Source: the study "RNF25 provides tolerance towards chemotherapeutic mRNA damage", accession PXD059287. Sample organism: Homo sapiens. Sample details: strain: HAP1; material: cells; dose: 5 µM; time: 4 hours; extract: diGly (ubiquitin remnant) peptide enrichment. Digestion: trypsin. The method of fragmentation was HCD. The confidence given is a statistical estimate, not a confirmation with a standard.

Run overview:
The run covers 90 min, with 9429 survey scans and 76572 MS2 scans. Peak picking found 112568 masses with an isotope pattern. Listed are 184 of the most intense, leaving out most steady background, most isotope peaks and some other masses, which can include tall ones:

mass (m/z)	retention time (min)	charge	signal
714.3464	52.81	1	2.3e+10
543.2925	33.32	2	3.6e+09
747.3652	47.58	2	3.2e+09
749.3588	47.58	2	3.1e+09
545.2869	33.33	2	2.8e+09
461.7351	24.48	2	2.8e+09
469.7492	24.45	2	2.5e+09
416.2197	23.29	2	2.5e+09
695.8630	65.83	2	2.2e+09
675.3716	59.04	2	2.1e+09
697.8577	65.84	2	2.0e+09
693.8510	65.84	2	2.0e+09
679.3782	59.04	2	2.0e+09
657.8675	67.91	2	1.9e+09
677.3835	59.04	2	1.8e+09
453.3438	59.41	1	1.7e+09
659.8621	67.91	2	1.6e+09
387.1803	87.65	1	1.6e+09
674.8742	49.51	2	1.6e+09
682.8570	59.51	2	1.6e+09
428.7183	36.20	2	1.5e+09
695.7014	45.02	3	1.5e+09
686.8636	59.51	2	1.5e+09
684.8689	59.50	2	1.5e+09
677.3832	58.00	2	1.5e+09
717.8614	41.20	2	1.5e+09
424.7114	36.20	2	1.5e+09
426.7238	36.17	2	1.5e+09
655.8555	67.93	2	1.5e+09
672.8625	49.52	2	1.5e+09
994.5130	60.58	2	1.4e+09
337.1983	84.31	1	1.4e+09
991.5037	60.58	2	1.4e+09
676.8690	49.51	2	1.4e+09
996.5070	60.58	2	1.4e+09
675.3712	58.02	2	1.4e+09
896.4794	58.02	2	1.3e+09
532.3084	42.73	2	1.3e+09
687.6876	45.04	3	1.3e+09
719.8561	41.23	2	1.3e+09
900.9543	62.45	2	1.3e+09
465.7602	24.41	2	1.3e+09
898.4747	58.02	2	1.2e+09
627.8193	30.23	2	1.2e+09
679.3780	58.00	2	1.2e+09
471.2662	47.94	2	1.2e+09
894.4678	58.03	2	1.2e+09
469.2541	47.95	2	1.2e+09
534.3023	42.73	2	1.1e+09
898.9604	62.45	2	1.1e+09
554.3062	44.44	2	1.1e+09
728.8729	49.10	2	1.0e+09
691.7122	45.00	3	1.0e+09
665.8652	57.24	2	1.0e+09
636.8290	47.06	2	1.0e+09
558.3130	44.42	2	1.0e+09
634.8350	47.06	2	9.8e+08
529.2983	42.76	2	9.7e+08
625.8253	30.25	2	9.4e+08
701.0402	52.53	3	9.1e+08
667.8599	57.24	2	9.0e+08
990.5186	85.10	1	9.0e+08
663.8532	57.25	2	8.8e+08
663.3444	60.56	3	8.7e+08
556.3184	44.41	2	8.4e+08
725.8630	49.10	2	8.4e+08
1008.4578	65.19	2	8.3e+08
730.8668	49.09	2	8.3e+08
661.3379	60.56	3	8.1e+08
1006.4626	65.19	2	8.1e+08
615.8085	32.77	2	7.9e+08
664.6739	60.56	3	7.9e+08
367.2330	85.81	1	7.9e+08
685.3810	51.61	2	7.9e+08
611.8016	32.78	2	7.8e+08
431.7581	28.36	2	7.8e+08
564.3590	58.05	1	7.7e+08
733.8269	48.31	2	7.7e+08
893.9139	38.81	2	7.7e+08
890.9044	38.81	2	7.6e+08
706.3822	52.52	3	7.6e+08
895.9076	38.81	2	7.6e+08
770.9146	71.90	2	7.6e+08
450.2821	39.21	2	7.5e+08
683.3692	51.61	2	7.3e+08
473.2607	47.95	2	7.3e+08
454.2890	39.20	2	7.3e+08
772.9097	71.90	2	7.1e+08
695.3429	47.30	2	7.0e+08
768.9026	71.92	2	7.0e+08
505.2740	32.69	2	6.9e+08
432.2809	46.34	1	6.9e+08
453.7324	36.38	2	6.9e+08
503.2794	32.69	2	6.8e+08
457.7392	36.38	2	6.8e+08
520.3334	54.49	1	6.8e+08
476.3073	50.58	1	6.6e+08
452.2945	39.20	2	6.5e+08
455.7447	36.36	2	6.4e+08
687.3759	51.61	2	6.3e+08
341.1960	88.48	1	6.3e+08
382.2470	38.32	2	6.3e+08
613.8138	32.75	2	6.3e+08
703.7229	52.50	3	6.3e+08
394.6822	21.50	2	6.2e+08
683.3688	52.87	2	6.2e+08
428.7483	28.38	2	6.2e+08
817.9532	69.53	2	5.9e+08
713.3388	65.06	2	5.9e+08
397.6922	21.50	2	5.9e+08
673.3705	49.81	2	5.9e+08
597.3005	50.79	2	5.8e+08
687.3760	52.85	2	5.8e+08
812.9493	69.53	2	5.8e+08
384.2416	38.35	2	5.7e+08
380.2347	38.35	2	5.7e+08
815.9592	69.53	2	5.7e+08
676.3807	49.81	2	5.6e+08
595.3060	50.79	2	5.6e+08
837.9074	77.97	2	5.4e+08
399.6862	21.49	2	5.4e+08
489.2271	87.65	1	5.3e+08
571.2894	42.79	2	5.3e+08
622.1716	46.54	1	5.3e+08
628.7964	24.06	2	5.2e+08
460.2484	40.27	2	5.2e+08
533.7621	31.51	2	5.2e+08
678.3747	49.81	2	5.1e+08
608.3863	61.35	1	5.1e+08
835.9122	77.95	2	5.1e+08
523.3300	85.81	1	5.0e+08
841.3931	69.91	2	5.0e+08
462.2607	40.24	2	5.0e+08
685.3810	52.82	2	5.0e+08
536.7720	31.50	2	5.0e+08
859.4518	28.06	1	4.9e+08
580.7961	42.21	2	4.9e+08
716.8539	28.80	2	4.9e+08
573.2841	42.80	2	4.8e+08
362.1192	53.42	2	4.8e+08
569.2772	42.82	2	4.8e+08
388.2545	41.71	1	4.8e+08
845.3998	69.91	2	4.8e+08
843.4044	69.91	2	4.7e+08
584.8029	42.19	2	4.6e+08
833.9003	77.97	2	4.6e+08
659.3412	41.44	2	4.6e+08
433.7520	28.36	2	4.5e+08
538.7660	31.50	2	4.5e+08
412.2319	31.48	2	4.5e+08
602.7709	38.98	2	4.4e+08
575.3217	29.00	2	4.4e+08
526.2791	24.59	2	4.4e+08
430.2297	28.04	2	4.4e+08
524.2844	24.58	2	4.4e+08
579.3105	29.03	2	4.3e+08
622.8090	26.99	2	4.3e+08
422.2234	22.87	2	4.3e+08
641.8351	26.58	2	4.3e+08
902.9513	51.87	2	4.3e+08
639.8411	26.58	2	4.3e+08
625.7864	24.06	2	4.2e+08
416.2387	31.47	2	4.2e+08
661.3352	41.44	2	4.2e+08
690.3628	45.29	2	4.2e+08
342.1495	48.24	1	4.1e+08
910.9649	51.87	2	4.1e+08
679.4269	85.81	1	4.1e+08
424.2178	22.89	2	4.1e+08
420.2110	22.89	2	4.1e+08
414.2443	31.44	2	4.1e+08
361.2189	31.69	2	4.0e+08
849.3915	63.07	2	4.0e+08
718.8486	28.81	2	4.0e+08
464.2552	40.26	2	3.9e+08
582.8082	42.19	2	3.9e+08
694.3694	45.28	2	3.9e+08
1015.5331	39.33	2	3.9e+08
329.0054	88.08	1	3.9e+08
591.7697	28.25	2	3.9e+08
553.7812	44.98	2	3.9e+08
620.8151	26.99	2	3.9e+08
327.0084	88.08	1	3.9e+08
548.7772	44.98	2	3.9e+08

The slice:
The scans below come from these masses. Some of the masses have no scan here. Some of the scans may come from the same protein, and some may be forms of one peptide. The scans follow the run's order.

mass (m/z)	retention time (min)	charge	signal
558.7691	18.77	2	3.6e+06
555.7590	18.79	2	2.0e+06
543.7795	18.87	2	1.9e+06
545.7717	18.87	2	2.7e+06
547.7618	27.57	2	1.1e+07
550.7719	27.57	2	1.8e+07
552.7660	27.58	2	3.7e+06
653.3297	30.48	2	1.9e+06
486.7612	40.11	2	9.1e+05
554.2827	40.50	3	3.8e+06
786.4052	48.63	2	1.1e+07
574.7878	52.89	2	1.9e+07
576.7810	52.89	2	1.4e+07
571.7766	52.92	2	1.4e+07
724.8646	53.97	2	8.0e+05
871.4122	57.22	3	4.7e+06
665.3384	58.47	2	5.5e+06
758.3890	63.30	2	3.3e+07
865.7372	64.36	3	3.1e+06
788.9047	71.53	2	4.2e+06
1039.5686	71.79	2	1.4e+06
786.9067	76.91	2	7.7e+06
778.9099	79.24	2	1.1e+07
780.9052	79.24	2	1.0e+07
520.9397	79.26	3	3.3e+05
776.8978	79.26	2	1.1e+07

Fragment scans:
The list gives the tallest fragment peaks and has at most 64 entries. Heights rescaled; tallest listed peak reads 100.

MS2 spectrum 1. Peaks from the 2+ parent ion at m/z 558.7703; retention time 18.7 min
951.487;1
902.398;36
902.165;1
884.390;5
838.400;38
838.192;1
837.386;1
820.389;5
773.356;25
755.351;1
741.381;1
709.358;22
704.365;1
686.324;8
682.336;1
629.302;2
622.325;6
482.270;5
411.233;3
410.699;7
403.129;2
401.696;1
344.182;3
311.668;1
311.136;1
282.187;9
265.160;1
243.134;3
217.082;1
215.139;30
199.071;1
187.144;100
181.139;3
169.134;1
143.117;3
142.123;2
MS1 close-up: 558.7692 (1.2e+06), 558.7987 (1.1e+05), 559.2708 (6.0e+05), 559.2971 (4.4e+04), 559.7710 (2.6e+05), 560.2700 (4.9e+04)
Candidates: {"TLESGM[Oxidation]AETR[Label:13C(6)]": 0.99}
From: Cationic amino acid transporter 3 (SLC7A3, Q8WY07)
Fragment assignments: a2 = 187.14, y8-CH4SO = 838.40, y8 = 902.40, b2 = 215.14, y7 = 773.36, y7-CH4SO = 709.36, y2 = 282.19, y6 = 686.32, y6-CH4SO = 622.33, y4 = 482.27, y8-H2O = 884.39, y1 = 181.14, b3 = 344.18, LE internal = 243.13, y3 = 411.23, y5 = 629.30, y7-H2O = 755.35, ES internal = 217.08, ES-H2O internal = 199.07, y2-NH3 = 265.16, y9-CH4SO = 951.49

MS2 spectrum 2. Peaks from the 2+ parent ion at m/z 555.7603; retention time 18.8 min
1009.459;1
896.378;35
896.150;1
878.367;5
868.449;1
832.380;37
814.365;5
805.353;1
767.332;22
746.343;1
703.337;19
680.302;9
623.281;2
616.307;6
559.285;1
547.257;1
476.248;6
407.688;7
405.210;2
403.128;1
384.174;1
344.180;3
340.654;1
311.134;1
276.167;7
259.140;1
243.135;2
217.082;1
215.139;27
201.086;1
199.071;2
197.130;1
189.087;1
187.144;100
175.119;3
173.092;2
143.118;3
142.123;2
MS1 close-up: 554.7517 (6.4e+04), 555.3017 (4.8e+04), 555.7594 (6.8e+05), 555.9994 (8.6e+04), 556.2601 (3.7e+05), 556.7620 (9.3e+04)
Compared with scan 1, this peptide measures about 6.02 Da lighter. The peaks in common include that scan's b2 and b3. Shifted by that mass: that scan's y1 to 175.12, y2 to 276.17, y3 to 405.21, y4 to 476.25, y5 to 623.28.
Candidates: {"TLESGM[Oxidation]AETR": 0.99}
From: Cationic amino acid transporter 3 (SLC7A3, Q8WY07)
Fragment assignments: a2 = 187.14, y8-CH4SO = 832.38, y8 = 896.38, b2 = 215.14, y7 = 767.33, y7-CH4SO = 703.34, y6 = 680.30, y2 = 276.17, y6-CH4SO = 616.31, y4 = 476.25, y8-H2O = 878.37, b3 = 344.18, y1 = 175.12, AE-CO internal = 173.09, LE internal = 243.14, y3 = 405.21, y5 = 623.28, ES-H2O internal = 199.07, b2-H2O = 197.13, y2-NH3 = 259.14, y9 = 1009.46, ES internal = 217.08, ES-CO internal = 189.09, AE internal = 201.09, y5-CH4SO = 559.29, y7++ = 384.17, y6++ = 340.65

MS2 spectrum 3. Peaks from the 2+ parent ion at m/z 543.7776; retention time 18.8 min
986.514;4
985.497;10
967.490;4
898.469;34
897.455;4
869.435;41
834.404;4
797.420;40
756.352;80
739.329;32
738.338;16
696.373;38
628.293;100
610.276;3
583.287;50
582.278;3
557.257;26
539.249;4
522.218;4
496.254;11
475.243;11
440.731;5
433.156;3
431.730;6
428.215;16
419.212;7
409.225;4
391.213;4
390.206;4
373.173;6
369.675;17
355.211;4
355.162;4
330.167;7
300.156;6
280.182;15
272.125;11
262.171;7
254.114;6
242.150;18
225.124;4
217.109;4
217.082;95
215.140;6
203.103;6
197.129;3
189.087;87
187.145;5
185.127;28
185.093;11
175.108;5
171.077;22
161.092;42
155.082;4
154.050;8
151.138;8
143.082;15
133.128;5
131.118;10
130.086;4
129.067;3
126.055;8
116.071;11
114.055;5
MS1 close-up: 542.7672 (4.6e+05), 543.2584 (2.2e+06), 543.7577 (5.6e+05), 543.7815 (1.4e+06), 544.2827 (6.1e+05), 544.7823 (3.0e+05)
Candidates: {"TSTTLSSEEK[Label:2H(4)]": 0.99}
From: Histone-lysine N-methyltransferase NSD2 (NSD2, O96028)
Fragment assignments: b2 = 189.09, y5 = 583.29, a2 = 161.09, y7 = 797.42, y6 = 696.37, y8 = 898.47, b2-H2O = 171.08, y2 = 280.18, y4 = 496.25, b3-H2O = 272.13, y9 = 985.50, y1 = 151.14, y2-H2O = 262.17, b4-H2O = 373.17, y1-H2O = 133.13, y8-H2O++ = 440.73, y3-H2O = 391.21, y7-H2O++ = 390.21, y3 = 409.23, y9-H2O = 967.49, SSEE internal = 433.16

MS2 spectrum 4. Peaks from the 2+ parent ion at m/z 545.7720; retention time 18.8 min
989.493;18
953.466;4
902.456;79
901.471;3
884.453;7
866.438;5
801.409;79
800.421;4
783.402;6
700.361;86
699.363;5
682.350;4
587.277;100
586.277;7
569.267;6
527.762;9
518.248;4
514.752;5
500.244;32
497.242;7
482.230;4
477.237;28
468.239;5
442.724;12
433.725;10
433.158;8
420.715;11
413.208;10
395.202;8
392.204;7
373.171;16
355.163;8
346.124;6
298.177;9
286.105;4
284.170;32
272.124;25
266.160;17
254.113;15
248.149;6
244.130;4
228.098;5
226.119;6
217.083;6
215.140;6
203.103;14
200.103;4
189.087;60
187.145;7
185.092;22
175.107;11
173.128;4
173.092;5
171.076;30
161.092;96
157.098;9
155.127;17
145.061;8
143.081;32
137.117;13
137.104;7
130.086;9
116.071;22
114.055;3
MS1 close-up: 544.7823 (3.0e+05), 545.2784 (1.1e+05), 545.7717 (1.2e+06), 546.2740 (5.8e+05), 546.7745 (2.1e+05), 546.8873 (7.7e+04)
Relative to scan 3, this peptide measures about 3.99 Da heavier. Shared peaks include that scan's b2. Shifted by that mass: that scan's y1 to 155.13, y2 to 284.17, y3 to 413.21, y4 to 500.24, y5 to 587.28.
Candidates: {"TSTTLSSEEK[Label:13C(6)15N(2)]": 0.99}
From: Histone-lysine N-methyltransferase NSD2 (NSD2, O96028)
Fragment assignments: y5 = 587.28, a2 = 161.09, y6 = 700.36, y8 = 902.46, y7 = 801.41, b2 = 189.09, y2 = 284.17, y4 = 500.24, b2-H2O = 171.08, b3-H2O = 272.12, TT-H2O internal = 185.09, y9 = 989.49, y1 = 155.13, y2-H2O = 266.16, b4-H2O = 373.17, TT internal = 203.10, y1-H2O = 137.12, y8-H2O++ = 442.72, TT-CO internal = 175.11, y3 = 413.21, SSEE internal = 433.16, y3-H2O = 395.20, y7-H2O++ = 392.20, TL-CO internal = 187.15, y8-H2O = 884.45, TL internal = 215.14, SE internal = 217.08, y7-H2O = 783.40, y5-H2O = 569.27, SEE internal = 346.12, y4-H2O = 482.23, y6-H2O = 682.35

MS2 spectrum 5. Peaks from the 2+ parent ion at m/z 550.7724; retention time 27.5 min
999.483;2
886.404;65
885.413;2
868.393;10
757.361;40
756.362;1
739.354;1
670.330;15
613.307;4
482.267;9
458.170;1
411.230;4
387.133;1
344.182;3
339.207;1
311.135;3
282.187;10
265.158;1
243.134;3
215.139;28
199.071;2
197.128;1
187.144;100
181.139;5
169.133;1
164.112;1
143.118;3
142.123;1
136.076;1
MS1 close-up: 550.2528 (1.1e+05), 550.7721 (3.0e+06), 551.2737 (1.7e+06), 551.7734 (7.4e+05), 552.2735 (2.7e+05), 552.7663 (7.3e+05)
Against scan 1, the neutral mass is about 16.00 Da lighter. The peaks in common include that scan's b2, b3, y1, y2, y3 and y4. Shifted by that mass: scan 1's y5 to 613.31, y6 to 670.33, y7 to 757.36, y8 to 886.40.
Candidates: {"TLESGMAETR[Label:13C(6)]": 0.99}
From: Cationic amino acid transporter 3 (SLC7A3, Q8WY07)
Fragment assignments: a2 = 187.14, y8 = 886.40, y7 = 757.36, b2 = 215.14, y6 = 670.33, y2 = 282.19, y8-H2O = 868.39, y4 = 482.27, y1 = 181.14, y3 = 411.23, y5 = 613.31, b3 = 344.18, LE internal = 243.13, y9 = 999.48, y2-NH3 = 265.16, b2-H2O = 197.13, y1-NH3 = 164.11, y7-H2O = 739.35

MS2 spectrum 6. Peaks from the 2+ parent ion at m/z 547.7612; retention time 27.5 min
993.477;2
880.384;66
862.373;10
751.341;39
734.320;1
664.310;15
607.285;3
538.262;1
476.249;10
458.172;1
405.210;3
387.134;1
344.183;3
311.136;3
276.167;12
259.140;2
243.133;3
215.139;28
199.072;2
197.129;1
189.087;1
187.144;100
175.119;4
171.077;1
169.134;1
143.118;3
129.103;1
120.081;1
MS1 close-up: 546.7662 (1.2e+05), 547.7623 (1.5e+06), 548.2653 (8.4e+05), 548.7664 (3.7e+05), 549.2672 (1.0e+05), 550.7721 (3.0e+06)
Relative to scan 5, the neutral mass is about 6.02 Da lighter. Recurring here: that scan's b2 and b3. Shifted by that mass: that scan's y1 to 175.12, y2 to 276.17, y3 to 405.21, y4 to 476.25, y5 to 607.29.
Candidates: {"TLESGMAETR": 0.99}
From: Cationic amino acid transporter 3 (SLC7A3, Q8WY07)
Fragment assignments: a2 = 187.14, y8 = 880.38, y7 = 751.34, b2 = 215.14, y6 = 664.31, y2 = 276.17, y8-H2O = 862.37, y4 = 476.25, y1 = 175.12, y5 = 607.29, y3 = 405.21, b3 = 344.18, LE internal = 243.13, y2-NH3 = 259.14, y9 = 993.48, y7-NH3 = 734.32, b2-H2O = 197.13

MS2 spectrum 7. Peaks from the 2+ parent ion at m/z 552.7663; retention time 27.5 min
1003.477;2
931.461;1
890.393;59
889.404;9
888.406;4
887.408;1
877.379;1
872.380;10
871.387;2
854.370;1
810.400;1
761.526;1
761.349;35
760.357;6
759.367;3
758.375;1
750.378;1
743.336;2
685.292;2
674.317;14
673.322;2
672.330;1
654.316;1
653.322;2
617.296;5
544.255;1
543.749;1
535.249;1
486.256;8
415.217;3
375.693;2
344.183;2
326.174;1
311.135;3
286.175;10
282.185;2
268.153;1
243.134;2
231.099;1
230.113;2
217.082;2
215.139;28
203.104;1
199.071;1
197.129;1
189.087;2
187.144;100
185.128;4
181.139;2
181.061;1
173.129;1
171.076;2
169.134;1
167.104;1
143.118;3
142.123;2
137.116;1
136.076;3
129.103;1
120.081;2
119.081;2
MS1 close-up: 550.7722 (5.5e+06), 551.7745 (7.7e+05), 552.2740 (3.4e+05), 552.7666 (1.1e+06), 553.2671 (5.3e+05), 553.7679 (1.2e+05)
Relative to scan 6, the neutral mass is about 10.01 Da heavier. Recurring here: that scan's b2 and b3. Shifted by that mass: scan 6's y1 to 185.13, y2 to 286.18, y3 to 415.22, y4 to 486.26, y5 to 617.30.
Candidates: {"TLESGMAETR[Label:13C(6)15N(4)]": 0.99}
From: Cationic amino acid transporter 3 (SLC7A3, Q8WY07)
Fragment assignments: a2 = 187.14, y8 = 890.39, y7 = 761.35, b2 = 215.14, y6 = 674.32, y8-H2O = 872.38, y2 = 286.18, y4 = 486.26, y5 = 617.30, y1 = 185.13, y3 = 415.22, b3 = 344.18, LE internal = 243.13, y9 = 1003.48, ES internal = 217.08, ES-CO internal = 189.09, y7-H2O = 743.34, ES-H2O internal = 199.07, ET-CO internal = 203.10, b2-H2O = 197.13, ET internal = 231.10, precursor-NH3++ = 544.26, b3-H2O = 326.17

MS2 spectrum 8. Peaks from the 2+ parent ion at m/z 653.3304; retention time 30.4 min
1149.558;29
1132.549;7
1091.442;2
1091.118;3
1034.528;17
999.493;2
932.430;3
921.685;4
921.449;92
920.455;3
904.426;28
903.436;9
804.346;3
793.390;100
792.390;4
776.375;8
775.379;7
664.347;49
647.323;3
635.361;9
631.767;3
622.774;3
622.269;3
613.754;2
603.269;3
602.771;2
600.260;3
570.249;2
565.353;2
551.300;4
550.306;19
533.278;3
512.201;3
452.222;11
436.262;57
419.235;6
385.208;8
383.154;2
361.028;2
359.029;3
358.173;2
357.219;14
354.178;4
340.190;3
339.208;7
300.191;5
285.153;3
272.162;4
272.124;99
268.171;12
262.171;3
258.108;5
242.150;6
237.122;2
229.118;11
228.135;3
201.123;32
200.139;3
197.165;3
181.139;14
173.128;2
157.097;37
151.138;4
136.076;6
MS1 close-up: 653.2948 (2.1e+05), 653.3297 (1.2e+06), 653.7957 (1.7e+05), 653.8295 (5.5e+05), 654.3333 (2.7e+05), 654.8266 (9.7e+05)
Candidates: {"GVDLQENNPASR[Label:13C(6)]": 0.99}
From: Ras-related protein Rab-5C (RAB5C, P51148)
Fragment assignments: y7 = 793.39, b3 = 272.12, y8 = 921.45, y4 = 436.26, y6 = 664.35, b2 = 157.10, DL-CO internal = 201.12, y10 = 1149.56, y8-NH3 = 904.43, y5 = 550.31, y9 = 1034.53, y1 = 181.14, y2 = 268.17, DL internal = 229.12, y8-H2O++ = 452.22, y8-H2O = 903.44, b4 = 385.21, y7-H2O = 775.38, y3 = 339.21, LQ internal = 242.15, y4-NH3 = 419.24, QE internal = 258.11, y6-NH3 = 647.32, y5-NH3 = 533.28

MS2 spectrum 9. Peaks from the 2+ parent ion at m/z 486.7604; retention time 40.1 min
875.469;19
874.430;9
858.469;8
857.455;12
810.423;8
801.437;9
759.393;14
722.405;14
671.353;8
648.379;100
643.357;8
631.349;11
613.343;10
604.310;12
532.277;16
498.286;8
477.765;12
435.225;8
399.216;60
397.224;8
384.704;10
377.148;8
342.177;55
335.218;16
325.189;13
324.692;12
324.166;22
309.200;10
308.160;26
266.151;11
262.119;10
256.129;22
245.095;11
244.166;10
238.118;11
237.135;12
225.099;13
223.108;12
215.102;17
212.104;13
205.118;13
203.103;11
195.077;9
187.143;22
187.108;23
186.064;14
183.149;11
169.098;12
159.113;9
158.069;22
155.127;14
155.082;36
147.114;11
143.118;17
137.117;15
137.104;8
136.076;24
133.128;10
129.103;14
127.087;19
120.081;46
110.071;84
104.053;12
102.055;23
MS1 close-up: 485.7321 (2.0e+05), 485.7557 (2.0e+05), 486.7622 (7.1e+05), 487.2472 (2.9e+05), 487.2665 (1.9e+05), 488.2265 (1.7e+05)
Candidates: {"PGTLYVHSV": 0.99}
From: Cationic amino acid transporter 3 (SLC7A3, Q8WY07)
Fragment assignments: imm. H = 110.07, y3 = 342.18, b2 = 155.08, imm. Y = 136.08, y2-H2O = 187.11, b3 = 256.13, y3-H2O = 324.17, y8 = 875.47, a2 = 127.09, b5 = 532.28, y2 = 205.12, y5 = 604.31, y8-H2O = 857.46, b6 = 631.35, b3-H2O = 238.12, b7++ = 384.70, b6-H2O = 613.34, GTLY internal = 435.23

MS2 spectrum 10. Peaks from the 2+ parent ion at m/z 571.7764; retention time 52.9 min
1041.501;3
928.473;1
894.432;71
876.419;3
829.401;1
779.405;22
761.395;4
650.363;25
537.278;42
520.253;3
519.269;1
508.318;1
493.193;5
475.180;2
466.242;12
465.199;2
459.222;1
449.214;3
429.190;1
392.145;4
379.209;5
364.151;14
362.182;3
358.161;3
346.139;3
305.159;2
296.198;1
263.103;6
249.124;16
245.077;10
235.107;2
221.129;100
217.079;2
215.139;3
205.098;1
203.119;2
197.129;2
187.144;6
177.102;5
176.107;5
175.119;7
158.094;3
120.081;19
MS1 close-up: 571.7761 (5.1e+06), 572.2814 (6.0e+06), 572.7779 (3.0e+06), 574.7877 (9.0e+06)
Candidates: {"TFDEIASGFR": 0.99}
From: Solute carrier family 2, facilitated glucose transporter member 1 (SLC2A1, P11166)
Fragment assignments: a2 = 221.13, y8 = 894.43, y5 = 537.28, y6 = 650.36, y7 = 779.41, imm. F = 120.08, b2 = 249.12, b3 = 364.15, y4 = 466.24, DE internal = 245.08, y1 = 175.12, FD internal = 263.10, GF-CO internal = 177.10, b4 = 493.19, y3 = 379.21, FDE internal = 392.15, y7-H2O = 761.40, y8-H2O = 876.42, y9 = 1041.50, y5-NH3 = 520.25, y4-NH3 = 449.21, DEI internal = 358.16, b3-H2O = 346.14, y1-NH3 = 158.09, y3-NH3 = 362.18, a4 = 465.20, b4-H2O = 475.18, y2-NH3 = 305.16, FD-CO internal = 235.11, GF internal = 205.10, y5-H2O = 519.27

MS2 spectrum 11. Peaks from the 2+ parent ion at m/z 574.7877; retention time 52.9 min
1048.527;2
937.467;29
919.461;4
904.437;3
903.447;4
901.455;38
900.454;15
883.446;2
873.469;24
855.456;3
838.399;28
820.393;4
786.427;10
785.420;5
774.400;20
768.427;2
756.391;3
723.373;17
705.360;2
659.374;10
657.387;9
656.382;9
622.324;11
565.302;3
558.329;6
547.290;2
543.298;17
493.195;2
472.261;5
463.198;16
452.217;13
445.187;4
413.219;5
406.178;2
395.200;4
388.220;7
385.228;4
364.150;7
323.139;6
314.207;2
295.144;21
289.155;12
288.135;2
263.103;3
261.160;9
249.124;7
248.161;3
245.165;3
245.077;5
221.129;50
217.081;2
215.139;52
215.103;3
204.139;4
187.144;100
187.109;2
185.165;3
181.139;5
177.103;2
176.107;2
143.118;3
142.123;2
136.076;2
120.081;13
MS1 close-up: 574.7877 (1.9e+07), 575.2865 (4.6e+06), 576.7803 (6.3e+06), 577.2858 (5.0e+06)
Against scan 10, the neutral mass is about 6.02 Da heavier. Shared peaks include scan 10's b2, b3 and b4. Shifted by that mass: scan 10's y1 to 181.14, y3 to 385.23, y4 to 472.26, y5 to 543.30, y6 to 656.38.
Candidates: {"TFDEIASGFR[Label:13C(6)]": 0.95}
From: Solute carrier family 2, facilitated glucose transporter member 1 (SLC2A1, P11166)
Fragment assignments: a2 = 221.13, y5 = 543.30, y8 = 900.45, imm. F = 120.08, y6 = 656.38, b2 = 249.12, b3 = 364.15, y7 = 785.42, y4 = 472.26, y1 = 181.14, y3 = 385.23, b4 = 493.20

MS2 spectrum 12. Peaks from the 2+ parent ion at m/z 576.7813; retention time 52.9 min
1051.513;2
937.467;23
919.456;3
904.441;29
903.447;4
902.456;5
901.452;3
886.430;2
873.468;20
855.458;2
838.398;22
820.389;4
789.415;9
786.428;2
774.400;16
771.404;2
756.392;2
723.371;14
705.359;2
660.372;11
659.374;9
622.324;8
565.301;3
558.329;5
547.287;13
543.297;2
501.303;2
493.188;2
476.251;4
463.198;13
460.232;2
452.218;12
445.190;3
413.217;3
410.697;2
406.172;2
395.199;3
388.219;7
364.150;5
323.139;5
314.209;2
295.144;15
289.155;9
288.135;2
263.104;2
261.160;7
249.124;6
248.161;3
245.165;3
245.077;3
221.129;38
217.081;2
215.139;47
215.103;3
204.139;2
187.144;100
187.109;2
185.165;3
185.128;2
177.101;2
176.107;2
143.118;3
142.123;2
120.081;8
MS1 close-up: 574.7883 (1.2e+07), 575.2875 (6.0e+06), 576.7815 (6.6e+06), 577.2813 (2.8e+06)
Against scan 10, the neutral mass is about 10.01 Da heavier. Recurring here: scan 10's b2 and b3. Shifted by that mass: that scan's y1 to 185.13, y4 to 476.25, y5 to 547.29, y6 to 660.37, y7 to 789.42.
Candidates: {"TFDEIASGFR[Label:13C(6)15N(4)]": 0.99}
From: Solute carrier family 2, facilitated glucose transporter member 1 (SLC2A1, P11166)
Fragment assignments: a2 = 221.13, y8 = 904.44, y5 = 547.29, y6 = 660.37, y7 = 789.42, imm. F = 120.08, b2 = 249.12, b3 = 364.15, y4 = 476.25, y1 = 185.13, y7-H2O = 771.40, y9 = 1051.51, y8-H2O = 886.43

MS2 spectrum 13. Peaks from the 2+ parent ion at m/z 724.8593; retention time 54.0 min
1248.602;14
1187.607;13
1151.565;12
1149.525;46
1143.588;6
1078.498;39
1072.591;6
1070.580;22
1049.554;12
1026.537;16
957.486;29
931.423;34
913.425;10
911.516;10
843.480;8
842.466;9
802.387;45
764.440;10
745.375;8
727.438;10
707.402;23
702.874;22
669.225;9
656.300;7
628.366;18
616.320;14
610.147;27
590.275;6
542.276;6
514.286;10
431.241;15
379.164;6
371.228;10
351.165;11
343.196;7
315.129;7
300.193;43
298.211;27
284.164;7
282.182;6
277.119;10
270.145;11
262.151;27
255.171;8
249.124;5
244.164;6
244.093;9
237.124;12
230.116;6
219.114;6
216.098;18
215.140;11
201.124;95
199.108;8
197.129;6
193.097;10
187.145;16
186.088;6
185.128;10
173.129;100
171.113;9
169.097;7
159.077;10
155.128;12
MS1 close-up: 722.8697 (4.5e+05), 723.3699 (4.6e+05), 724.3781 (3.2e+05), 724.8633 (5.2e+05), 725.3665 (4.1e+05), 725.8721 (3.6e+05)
Candidates: {"SLVAFEGEGQFEK[Label:13C(6)15N(2)]": 0.99}
From: Histone-lysine N-methyltransferase NSD2 (NSD2, O96028)
Fragment assignments: a2 = 173.13, b2 = 201.12, y10 = 1149.53, y7 = 802.39, b3 = 300.19, y9 = 1078.50, y8 = 931.42, y3 = 431.24, y5 = 616.32, y11 = 1248.60, y1 = 155.13, FE internal = 277.12, b4 = 371.23, y8-H2O = 913.43, VA internal = 171.11, GEG internal = 244.09, y6 = 745.38, y2 = 284.16, EGQ internal = 315.13, GQ internal = 186.09, AF internal = 219.11, b3-H2O = 282.18, y4-NH3 = 542.28, FE-CO internal = 249.12

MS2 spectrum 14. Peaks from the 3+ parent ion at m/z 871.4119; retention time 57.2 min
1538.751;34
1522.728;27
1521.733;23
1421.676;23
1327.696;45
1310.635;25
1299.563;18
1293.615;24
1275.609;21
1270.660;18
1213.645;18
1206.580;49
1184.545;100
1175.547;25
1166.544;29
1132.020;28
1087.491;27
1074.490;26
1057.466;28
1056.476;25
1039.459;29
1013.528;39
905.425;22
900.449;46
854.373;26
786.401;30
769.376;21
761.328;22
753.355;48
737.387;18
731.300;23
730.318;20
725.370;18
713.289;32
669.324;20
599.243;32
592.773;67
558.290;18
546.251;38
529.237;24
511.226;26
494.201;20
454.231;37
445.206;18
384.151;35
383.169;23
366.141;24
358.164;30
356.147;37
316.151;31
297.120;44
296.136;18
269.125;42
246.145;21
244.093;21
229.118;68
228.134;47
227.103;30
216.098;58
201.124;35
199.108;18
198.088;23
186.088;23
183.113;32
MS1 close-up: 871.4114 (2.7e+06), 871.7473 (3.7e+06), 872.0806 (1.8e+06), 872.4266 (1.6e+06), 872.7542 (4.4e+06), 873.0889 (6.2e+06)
Candidates: {"QGGASQSDK[GG]TPEELFHPLGADSQV": 0.90}
From: Solute carrier family 2, facilitated glucose transporter member 1 (SLC2A1, P11166)
Fragment assignments: y2-NH3 = 229.12, GAS internal = 216.10, PEELFH internal = 753.36, y2-H2O = 228.13, b4-NH3 = 297.12, SDK[GG]T internal = 546.25, PEE internal = 356.15, PLGAD internal = 454.23, b5-NH3 = 384.15, y14 = 1538.75, b8-H2O = 713.29, b7-NH3 = 599.24, y3-NH3 = 316.15, y8 = 786.40, b10-NH3 = 1057.47, b21-NH3++ = 1132.02, y14-NH3 iso1 = 1522.73, b10 = 1074.49, b6-H2O = 511.23, b10-H2O = 1056.48, b6 = 529.24, b8 = 731.30, b2 = 186.09, b5-H2O = 383.17, y14-NH3 = 1521.73, GAS-H2O internal = 198.09, y2 = 246.15, y8-NH3 = 769.38, GAD internal = 244.09, SDK[GG] internal = 445.21, b4-H2O = 296.14
Apparently also in the isolation window: TANEGGSLLYEQLGYK, charge 2, m/z 871.94; its peaks: y6 = 737.39, y7 = 900.45, y8 = 1013.53, y10 = 1213.65, y12 = 1327.70

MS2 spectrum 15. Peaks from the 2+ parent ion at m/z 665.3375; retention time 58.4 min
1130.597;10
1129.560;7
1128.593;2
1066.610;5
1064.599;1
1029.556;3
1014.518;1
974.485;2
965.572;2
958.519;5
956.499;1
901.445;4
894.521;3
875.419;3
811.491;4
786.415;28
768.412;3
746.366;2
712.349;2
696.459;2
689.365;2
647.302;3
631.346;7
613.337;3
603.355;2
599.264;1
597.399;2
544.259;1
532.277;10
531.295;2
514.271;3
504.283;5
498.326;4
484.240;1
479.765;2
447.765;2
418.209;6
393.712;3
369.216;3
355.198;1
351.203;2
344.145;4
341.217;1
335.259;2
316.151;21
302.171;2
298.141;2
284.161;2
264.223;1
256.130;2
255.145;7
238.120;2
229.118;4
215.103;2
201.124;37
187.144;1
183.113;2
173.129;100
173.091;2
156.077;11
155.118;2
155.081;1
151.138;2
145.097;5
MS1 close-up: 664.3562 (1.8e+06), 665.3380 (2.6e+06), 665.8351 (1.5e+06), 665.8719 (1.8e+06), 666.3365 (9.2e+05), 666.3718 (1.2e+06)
Candidates: {"TVDLDPGTLYVH": 0.99}
From: Cationic amino acid transporter 3 (SLC7A3, Q8WY07)
Fragment assignments: a2 = 173.13, b2 = 201.12, y7 = 786.42, b3 = 316.15, y1 = 156.08, PGTLY internal = 532.28, y10 = 1129.56, PGTLYV internal = 631.35, y2 = 255.15, y3 = 418.21, DL internal = 229.12, y8 = 901.45, DLD internal = 344.15, y7-H2O = 768.41, PGTL internal = 369.22, y7++ = 393.71, PGT internal = 256.13, y4 = 531.30, y6 = 689.37, PGT-H2O internal = 238.12, VD internal = 215.10, b2-H2O = 183.11, b3-H2O = 298.14, b5 = 544.26, y9 = 1014.52, PG internal = 155.08

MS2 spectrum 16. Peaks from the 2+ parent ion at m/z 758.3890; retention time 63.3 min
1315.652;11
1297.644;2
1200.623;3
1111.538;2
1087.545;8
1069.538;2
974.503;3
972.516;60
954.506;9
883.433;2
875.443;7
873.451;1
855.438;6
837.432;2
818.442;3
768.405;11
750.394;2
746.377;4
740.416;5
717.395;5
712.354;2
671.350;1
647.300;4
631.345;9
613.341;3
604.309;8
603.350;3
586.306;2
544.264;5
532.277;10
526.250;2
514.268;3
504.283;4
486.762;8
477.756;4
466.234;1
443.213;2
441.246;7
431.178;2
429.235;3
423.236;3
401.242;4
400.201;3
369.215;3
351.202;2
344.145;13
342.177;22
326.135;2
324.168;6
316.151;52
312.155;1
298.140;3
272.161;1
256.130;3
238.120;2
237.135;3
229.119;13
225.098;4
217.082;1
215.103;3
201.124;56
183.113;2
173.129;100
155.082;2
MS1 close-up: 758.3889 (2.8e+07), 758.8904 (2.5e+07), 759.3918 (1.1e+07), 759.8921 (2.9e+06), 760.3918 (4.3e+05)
Against scan 15, the neutral mass is about 186.10 Da heavier. The peaks in common include that scan's b2, b3 and b5. Shifted by that mass: scan 15's y1 to 342.18 (y3 here), y2 to 441.25 (y4 here), y3 to 604.31 (y5 here), y4 to 717.40 (y6 here), y7 to 972.52 (y9 here).
Candidates: {"TVDLDPGTLYVHSV": 0.99}
From: Cationic amino acid transporter 3 (SLC7A3, Q8WY07)
Fragment assignments: a2 = 173.13, y9 = 972.52, b2 = 201.12, b3 = 316.15, y3 = 342.18, DLD internal = 344.15, DL internal = 229.12, y12 = 1315.65, PGTLY internal = 532.28, PGTLYV internal = 631.35, y9-H2O = 954.51, y10 = 1087.55, y5 = 604.31, y9++ = 486.76, y4 = 441.25, y3-H2O = 324.17, b5 = 544.26, y6 = 717.40, y9-H2O++ = 477.76, a4 = 401.24, HS internal = 225.10, b3-H2O = 298.14, PGT internal = 256.13, PGTL internal = 369.22, y11 = 1200.62, VH internal = 237.14, YVH internal = 400.20, y4-H2O = 423.24, b4 = 429.24, VD internal = 215.10, y7 = 818.44, PGT-H2O internal = 238.12, VDLD internal = 443.21, y10-H2O = 1069.54, b2-H2O = 183.11, b5-H2O = 526.25, y12-H2O = 1297.64, PG internal = 155.08, GTL internal = 272.16

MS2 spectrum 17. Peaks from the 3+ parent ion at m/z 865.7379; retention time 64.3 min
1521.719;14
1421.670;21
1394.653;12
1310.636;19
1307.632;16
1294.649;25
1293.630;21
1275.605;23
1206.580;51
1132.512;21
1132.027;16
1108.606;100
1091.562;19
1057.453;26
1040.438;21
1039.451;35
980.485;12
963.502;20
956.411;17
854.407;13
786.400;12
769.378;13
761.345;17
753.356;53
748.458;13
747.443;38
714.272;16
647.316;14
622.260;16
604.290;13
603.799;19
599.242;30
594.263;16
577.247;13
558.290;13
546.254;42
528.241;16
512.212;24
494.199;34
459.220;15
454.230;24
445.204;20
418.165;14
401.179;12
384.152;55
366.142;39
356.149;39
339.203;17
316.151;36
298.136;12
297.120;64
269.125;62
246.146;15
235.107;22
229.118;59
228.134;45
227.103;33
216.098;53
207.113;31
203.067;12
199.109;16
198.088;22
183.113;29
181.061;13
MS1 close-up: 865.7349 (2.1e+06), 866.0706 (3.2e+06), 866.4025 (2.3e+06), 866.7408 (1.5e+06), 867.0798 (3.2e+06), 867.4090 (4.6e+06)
Against scan 14, the neutral mass is about 17.02 Da lighter. Shared peaks include that scan's y2 and y8. Moved by the same mass: that scan's b6 to 512.21, b8 to 714.27, b10 to 1057.45.
Candidates: {"[Gln->pyro-Glu]-QGGASQSDK[GG]TPEELFHPLGADSQV": 0.90}
From: Solute carrier family 2, facilitated glucose transporter member 1 (SLC2A1, P11166)
Fragment assignments: b4 = 297.12, a4 = 269.13, y2-NH3 = 229.12, b5 = 384.15, GAS internal = 216.10, PEELFH internal = 753.36, y2-H2O = 228.13, SDK[GG]T internal = 546.25, b5-H2O = 366.14, PEE internal = 356.15, y3-NH3 = 316.15, b10-H2O = 1039.45, b6-H2O = 494.20, b7 = 599.24, b10 = 1057.45, y12-H2O = 1294.65, b6 = 512.21, PLGAD internal = 454.23, a3 = 198.09, b10-NH3 = 1040.44, SDK[GG] internal = 445.20, PLGA internal = 339.20, b9 = 956.41, b8 = 714.27, b21++ = 1132.03, DK[GG]T internal = 459.22, y2 = 246.15, y14-NH3 = 1521.72, y8-NH3 = 769.38, y8 = 786.40

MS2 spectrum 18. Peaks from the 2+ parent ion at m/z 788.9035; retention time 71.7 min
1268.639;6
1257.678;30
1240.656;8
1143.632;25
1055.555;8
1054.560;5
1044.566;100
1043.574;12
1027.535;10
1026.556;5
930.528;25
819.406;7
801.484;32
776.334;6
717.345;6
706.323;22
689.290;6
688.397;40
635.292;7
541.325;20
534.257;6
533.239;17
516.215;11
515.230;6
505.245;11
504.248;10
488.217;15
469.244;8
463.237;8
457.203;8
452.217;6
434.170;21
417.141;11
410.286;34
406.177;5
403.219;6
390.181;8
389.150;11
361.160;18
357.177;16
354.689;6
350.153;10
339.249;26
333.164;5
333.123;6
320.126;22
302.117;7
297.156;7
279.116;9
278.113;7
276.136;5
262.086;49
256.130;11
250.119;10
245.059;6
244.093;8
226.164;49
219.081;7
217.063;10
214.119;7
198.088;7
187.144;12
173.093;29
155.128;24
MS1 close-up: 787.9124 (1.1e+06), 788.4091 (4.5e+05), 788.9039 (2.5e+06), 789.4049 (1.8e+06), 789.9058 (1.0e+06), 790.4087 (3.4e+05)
Candidates: {"TAM[Oxidation]NVNEIFMAIAK[Label:13C(6)15N(2)]": 0.99}
From: Ras-related protein Rab-5C (RAB5C, P51148)
Fragment assignments: y9 = 1044.57, M[Oxidation]N internal = 262.09, y2 = 226.16, y6 = 688.40, y4 = 410.29, y7 = 801.48, y11 = 1257.68, b2 = 173.09, y3 = 339.25, y8 = 930.53, y10 = 1143.63, y1 = 155.13, b3 = 320.13, b4 = 434.17, y5 = 541.33, b5 = 533.24, NEI internal = 357.18, a5 = 505.25, b3-CH4SO = 256.13, b5-NH3 = 516.22, b4-NH3 = 417.14, NEIF internal = 504.25, FMA internal = 350.15, y9-NH3 = 1027.54, FM internal = 279.12, b5-CH4SO = 469.24, NVNE internal = 457.20, y11-NH3 = 1240.66, NE internal = 244.09, IFMA internal = 463.24, AM[Oxidation] internal = 219.08, NV internal = 214.12, b3-H2O = 302.12, b5-H2O = 515.23, AM[Oxidation]N internal = 333.12, b7 = 776.33, a4 = 406.18, y9-H2O = 1026.56

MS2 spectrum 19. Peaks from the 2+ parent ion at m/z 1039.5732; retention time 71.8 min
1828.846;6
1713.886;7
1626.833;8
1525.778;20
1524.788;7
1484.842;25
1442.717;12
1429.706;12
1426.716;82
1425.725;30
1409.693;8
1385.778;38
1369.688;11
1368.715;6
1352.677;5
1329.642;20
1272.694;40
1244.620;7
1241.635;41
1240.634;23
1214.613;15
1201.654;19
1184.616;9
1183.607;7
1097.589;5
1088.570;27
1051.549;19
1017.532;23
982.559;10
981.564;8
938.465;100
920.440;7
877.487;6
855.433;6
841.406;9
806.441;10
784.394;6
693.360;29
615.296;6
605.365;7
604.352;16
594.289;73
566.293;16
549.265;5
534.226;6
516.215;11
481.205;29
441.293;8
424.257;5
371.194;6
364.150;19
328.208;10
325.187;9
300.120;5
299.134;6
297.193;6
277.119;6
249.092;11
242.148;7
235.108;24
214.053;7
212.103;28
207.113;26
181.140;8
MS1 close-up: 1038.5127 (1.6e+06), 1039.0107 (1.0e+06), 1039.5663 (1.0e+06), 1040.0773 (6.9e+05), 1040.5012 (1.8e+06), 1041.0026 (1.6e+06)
Candidates: {"[Gln->pyro-Glu]-QASPNIVIALAGNKADLASK[GG]": 0.65, "[Gln->pyro-Glu]-QASPNIVIALAGNK[GG]ADLASK": 0.20}
The doubt is over which residue is modified.
From: Ras-related protein Rab-5C (RAB5C, P51148)
Fragment assignments (best match): b6 = 594.29, y12 = 1272.69, y13 = 1385.78, b7 = 693.36, b5 = 481.21, y10 = 1088.57, y14 = 1484.84, y9 = 1017.53, y11 = 1201.65, a6 = 566.29, b8 = 806.44, PNI internal = 325.19, LAG internal = 242.15, SPN internal = 299.13, b9 = 877.49, ADLA internal = 371.19, PNIV internal = 424.26

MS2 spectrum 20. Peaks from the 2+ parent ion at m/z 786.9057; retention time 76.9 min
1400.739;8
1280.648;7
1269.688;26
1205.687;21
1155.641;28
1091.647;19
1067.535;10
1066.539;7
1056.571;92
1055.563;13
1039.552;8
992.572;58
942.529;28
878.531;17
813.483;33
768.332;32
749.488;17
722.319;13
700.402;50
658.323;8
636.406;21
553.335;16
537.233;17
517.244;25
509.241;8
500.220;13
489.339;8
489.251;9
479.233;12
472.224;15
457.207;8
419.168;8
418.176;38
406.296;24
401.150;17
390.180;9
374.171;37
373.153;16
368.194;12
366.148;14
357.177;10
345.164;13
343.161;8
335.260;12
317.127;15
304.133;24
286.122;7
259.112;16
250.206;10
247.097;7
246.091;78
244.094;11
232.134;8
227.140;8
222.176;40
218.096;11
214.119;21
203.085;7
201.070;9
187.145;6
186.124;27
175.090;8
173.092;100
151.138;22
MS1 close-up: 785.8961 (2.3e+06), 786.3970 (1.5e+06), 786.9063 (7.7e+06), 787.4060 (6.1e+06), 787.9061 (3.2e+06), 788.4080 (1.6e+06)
Compared with scan 18, the neutral mass is about 4.00 Da lighter. The peaks in common include that scan's b2. Shifted by that mass: that scan's y2 to 222.18, y3 to 335.26, y4 to 406.30.
Candidates: {"TAMNVNEIFM[Oxidation]AIAK[Label:2H(4)]": 0.99}
From: Ras-related protein Rab-5C (RAB5C, P51148)
Fragment assignments: b2 = 173.09, y9 = 1056.57, MN internal = 246.09, y9-CH4SO = 992.57, y6 = 700.40, y2 = 222.18, b4 = 418.18, y7 = 813.48, y8 = 942.53, y10 = 1155.64, NV-CO internal = 186.12, y11 = 1269.69, b5 = 517.24, b3 = 304.13, y4 = 406.30, y1 = 151.14, y11-CH4SO = 1205.69, y6-CH4SO = 636.41, NV internal = 214.12, y10-CH4SO = 1091.65, y8-CH4SO = 878.53, y7-CH4SO = 749.49, b4-NH3 = 401.15, y5 = 553.34, AMN internal = 317.13, FM[Oxidation]A internal = 366.15, b5-NH3 = 500.22, y3 = 335.26, IFM[Oxidation]A internal = 479.23, MN-CO internal = 218.10, NE internal = 244.09, NEI internal = 357.18, a4 = 390.18, a5 = 489.25, y9-NH3 = 1039.55, AM-CO internal = 175.09, NVNE internal = 457.21, VNE internal = 343.16, b3-H2O = 286.12, AM internal = 203.09

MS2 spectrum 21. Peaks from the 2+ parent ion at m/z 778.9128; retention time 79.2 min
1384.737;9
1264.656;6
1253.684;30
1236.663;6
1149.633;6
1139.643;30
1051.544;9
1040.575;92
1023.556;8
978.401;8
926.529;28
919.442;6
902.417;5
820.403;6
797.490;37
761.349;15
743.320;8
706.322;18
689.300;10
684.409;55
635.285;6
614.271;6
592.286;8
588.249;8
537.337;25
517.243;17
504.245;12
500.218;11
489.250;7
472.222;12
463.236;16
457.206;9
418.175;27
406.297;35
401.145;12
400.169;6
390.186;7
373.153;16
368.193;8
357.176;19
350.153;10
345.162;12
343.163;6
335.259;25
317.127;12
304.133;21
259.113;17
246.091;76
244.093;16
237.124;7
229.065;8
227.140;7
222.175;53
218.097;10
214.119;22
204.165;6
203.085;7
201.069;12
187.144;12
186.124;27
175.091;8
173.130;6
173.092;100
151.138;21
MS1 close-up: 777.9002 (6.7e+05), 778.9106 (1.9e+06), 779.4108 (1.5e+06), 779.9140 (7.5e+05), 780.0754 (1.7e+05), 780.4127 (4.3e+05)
Compared with scan 20, the neutral mass is about 15.99 Da lighter. The peaks in common include that scan's b2, b3, b4, b5, y1, y2, y3 and y4. Moved by the same mass: scan 20's y5 to 537.34, y6 to 684.41, y7 to 797.49, y8 to 926.53, y9 to 1040.58.
Candidates: {"TAMNVNEIFMAIAK[Label:2H(4)]": 0.99}
From: Ras-related protein Rab-5C (RAB5C, P51148)
Fragment assignments: b2 = 173.09, y9 = 1040.58, MN internal = 246.09, y6 = 684.41, y2 = 222.18, y7 = 797.49, y4 = 406.30, y11 = 1253.68, y10 = 1139.64, y8 = 926.53, NV-CO internal = 186.12, b4 = 418.18, y5 = 537.34, y3 = 335.26, NV internal = 214.12, y1 = 151.14, b3 = 304.13, NEI internal = 357.18, b5 = 517.24, NE internal = 244.09, IFMA internal = 463.24, NEIF internal = 504.25, b4-NH3 = 401.15, AMN internal = 317.13, b5-NH3 = 500.22, FMA internal = 350.15, MN-CO internal = 218.10, NVNE internal = 457.21, y12 = 1384.74, y9-NH3 = 1023.56, AM-CO internal = 175.09, a5 = 489.25, AM internal = 203.09, y11-NH3 = 1236.66, VNE internal = 343.16, b4-H2O = 400.17, y2-H2O = 204.17

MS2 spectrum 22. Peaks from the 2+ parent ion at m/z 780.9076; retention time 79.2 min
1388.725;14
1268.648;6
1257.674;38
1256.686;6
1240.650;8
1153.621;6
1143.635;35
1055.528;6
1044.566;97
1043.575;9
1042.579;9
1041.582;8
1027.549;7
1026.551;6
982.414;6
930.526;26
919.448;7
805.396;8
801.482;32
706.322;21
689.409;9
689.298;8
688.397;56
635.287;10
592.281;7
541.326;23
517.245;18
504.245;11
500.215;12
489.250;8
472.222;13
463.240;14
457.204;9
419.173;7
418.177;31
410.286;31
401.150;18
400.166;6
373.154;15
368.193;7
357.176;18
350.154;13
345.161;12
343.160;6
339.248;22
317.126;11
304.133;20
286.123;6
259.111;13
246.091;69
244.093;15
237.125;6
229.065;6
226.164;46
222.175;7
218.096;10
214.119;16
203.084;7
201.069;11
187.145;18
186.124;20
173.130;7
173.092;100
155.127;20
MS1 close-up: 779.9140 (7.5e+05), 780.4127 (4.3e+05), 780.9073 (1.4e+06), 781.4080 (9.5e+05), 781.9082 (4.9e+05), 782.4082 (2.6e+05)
Compared with scan 18, the neutral mass is about 15.99 Da lighter. Recurring here: scan 18's y4, y5, y6, y7, y8, y9, y10 and y11. Moved by the same mass: that scan's b3 to 304.13, b4 to 418.18, b5 to 517.25.
Candidates: {"TAMNVNEIFMAIAK[Label:13C(6)15N(2)]": 0.99}
From: Ras-related protein Rab-5C (RAB5C, P51148)
Fragment assignments: b2 = 173.09, y9 = 1044.57, MN internal = 246.09, y6 = 688.40, y2 = 226.16, y11 = 1257.67, y10 = 1143.64, y7 = 801.48, b4 = 418.18, y4 = 410.29, y8 = 930.53, y5 = 541.33, y3 = 339.25, NV-CO internal = 186.12, b3 = 304.13, y1 = 155.13, b4-NH3 = 401.15, b5 = 517.25, NEI internal = 357.18, NV internal = 214.12, NE internal = 244.09, y12 = 1388.73, IFMA internal = 463.24, FMA internal = 350.15, b5-NH3 = 500.22, MNV internal = 345.16, AMN internal = 317.13, NEIF internal = 504.25, MN-CO internal = 218.10, NVNE internal = 457.20, a5 = 489.25, y11-NH3 = 1240.65, y9-NH3 = 1027.55, AM internal = 203.08, b3-H2O = 286.12, y9-H2O = 1026.55, b4-H2O = 400.17, VNE internal = 343.16

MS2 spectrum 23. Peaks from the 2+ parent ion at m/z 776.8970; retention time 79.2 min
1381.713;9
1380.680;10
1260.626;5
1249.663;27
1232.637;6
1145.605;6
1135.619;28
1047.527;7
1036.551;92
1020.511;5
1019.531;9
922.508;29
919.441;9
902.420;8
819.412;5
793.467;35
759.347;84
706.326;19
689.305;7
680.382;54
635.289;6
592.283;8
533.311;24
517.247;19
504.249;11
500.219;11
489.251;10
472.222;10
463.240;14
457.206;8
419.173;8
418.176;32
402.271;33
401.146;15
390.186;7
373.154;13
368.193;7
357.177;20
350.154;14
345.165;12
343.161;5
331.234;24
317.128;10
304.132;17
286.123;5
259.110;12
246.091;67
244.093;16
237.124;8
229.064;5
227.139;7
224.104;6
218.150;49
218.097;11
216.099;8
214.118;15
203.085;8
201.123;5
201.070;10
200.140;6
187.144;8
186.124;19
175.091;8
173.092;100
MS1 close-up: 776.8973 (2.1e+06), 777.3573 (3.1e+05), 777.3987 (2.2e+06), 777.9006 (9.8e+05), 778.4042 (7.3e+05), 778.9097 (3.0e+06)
Compared with scan 21, the neutral mass is about 4.03 Da lighter. Recurring here: that scan's b2, b3, b4 and b5. Moved by the same mass: scan 21's y2 to 218.15, y3 to 331.23, y4 to 402.27, y5 to 533.31, y6 to 680.38.
Candidates: {"TAMNVNEIFMAIAK": 0.99}
From: Ras-related protein Rab-5C (RAB5C, P51148)
Fragment assignments: b2 = 173.09, y9 = 1036.55, MN internal = 246.09, y6 = 680.38, y2 = 218.15, y7 = 793.47, y4 = 402.27, b4 = 418.18, y8 = 922.51, y10 = 1135.62, y11 = 1249.66, y3 = 331.23, y5 = 533.31, NEI internal = 357.18, NV-CO internal = 186.12, b5 = 517.25, b3 = 304.13, NE internal = 244.09, NV internal = 214.12, b4-NH3 = 401.15, FMA internal = 350.15, IFMA internal = 463.24, b5-NH3 = 500.22, MN-CO internal = 218.10, NEIF internal = 504.25, AMN internal = 317.13, a5 = 489.25, y9-NH3 = 1019.53, AM-CO internal = 175.09, AM internal = 203.09, NVNE internal = 457.21, NE-CO internal = 216.10, y11-NH3 = 1232.64, y2-H2O = 200.14, y2-NH3 = 201.12, VNE internal = 343.16, b3-H2O = 286.12

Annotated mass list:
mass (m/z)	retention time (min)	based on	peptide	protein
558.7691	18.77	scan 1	TLESGM[Oxidation]AETR[Label:13C(6)]	SLC7A3
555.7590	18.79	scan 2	TLESGM[Oxidation]AETR	SLC7A3
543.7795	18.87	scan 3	TSTTLSSEEK[Label:2H(4)]	NSD2
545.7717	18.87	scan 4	TSTTLSSEEK[Label:13C(6)15N(2)]	NSD2
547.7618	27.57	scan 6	TLESGMAETR	SLC7A3
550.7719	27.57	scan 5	TLESGMAETR[Label:13C(6)]	SLC7A3
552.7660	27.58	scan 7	TLESGMAETR[Label:13C(6)15N(4)]	SLC7A3
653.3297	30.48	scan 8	GVDLQENNPASR[Label:13C(6)]	RAB5C
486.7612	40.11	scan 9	PGTLYVHSV	SLC7A3
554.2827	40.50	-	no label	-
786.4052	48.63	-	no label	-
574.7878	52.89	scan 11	TFDEIASGFR[Label:13C(6)]	SLC2A1
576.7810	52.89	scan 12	TFDEIASGFR[Label:13C(6)15N(4)]	SLC2A1
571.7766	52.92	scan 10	TFDEIASGFR	SLC2A1
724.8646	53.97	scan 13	SLVAFEGEGQFEK[Label:13C(6)15N(2)]	NSD2
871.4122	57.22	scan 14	QGGASQSDK[GG]TPEELFHPLGADSQV	SLC2A1
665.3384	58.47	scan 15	TVDLDPGTLYVH	SLC7A3
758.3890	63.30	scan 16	TVDLDPGTLYVHSV	SLC7A3
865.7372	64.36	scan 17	[Gln->pyro-Glu]-QGGASQSDK[GG]TPEELFHPLGADSQV	SLC2A1
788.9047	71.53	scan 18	TAM[Oxidation]NVNEIFMAIAK[Label:13C(6)15N(2)]	RAB5C
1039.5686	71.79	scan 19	[Gln->pyro-Glu]-QASPNIVIALAGNKADLASK[GG] (site uncertain)	RAB5C
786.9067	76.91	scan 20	TAMNVNEIFM[Oxidation]AIAK[Label:2H(4)]	RAB5C
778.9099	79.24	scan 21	TAMNVNEIFMAIAK[Label:2H(4)]	RAB5C
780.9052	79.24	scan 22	TAMNVNEIFMAIAK[Label:13C(6)15N(2)]	RAB5C
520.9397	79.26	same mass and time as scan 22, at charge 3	TAMNVNEIFMAIAK[Label:13C(6)15N(2)]	RAB5C
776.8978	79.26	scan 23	TAMNVNEIFMAIAK	RAB5C

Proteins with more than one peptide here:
- Scans 1, 2, 5, 6, 7, 9, 15 and 16: 4 peptides of Cationic amino acid transporter 3 (SLC7A3, Q8WY07). These scans cover residues 18-27 and 606-619 of its 619 residues.
- Scans 3, 4 and 13: 2 peptides of Histone-lysine N-methyltransferase NSD2 (NSD2, O96028). These scans cover residues 280-292 and 1208-1217 of its 1365 residues.
- Scans 8, 18, 19, 20, 21, 22 and 23: 3 peptides of Ras-related protein Rab-5C (RAB5C, P51148). These scans cover residues 122-141, 167-180 and 199-210 of its 216 residues.
- Scans 10, 11, 12, 14 and 17: 2 peptides of Solute carrier family 2, facilitated glucose transporter member 1 (SLC2A1, P11166). These scans cover residues 459-492 of its 492 residues.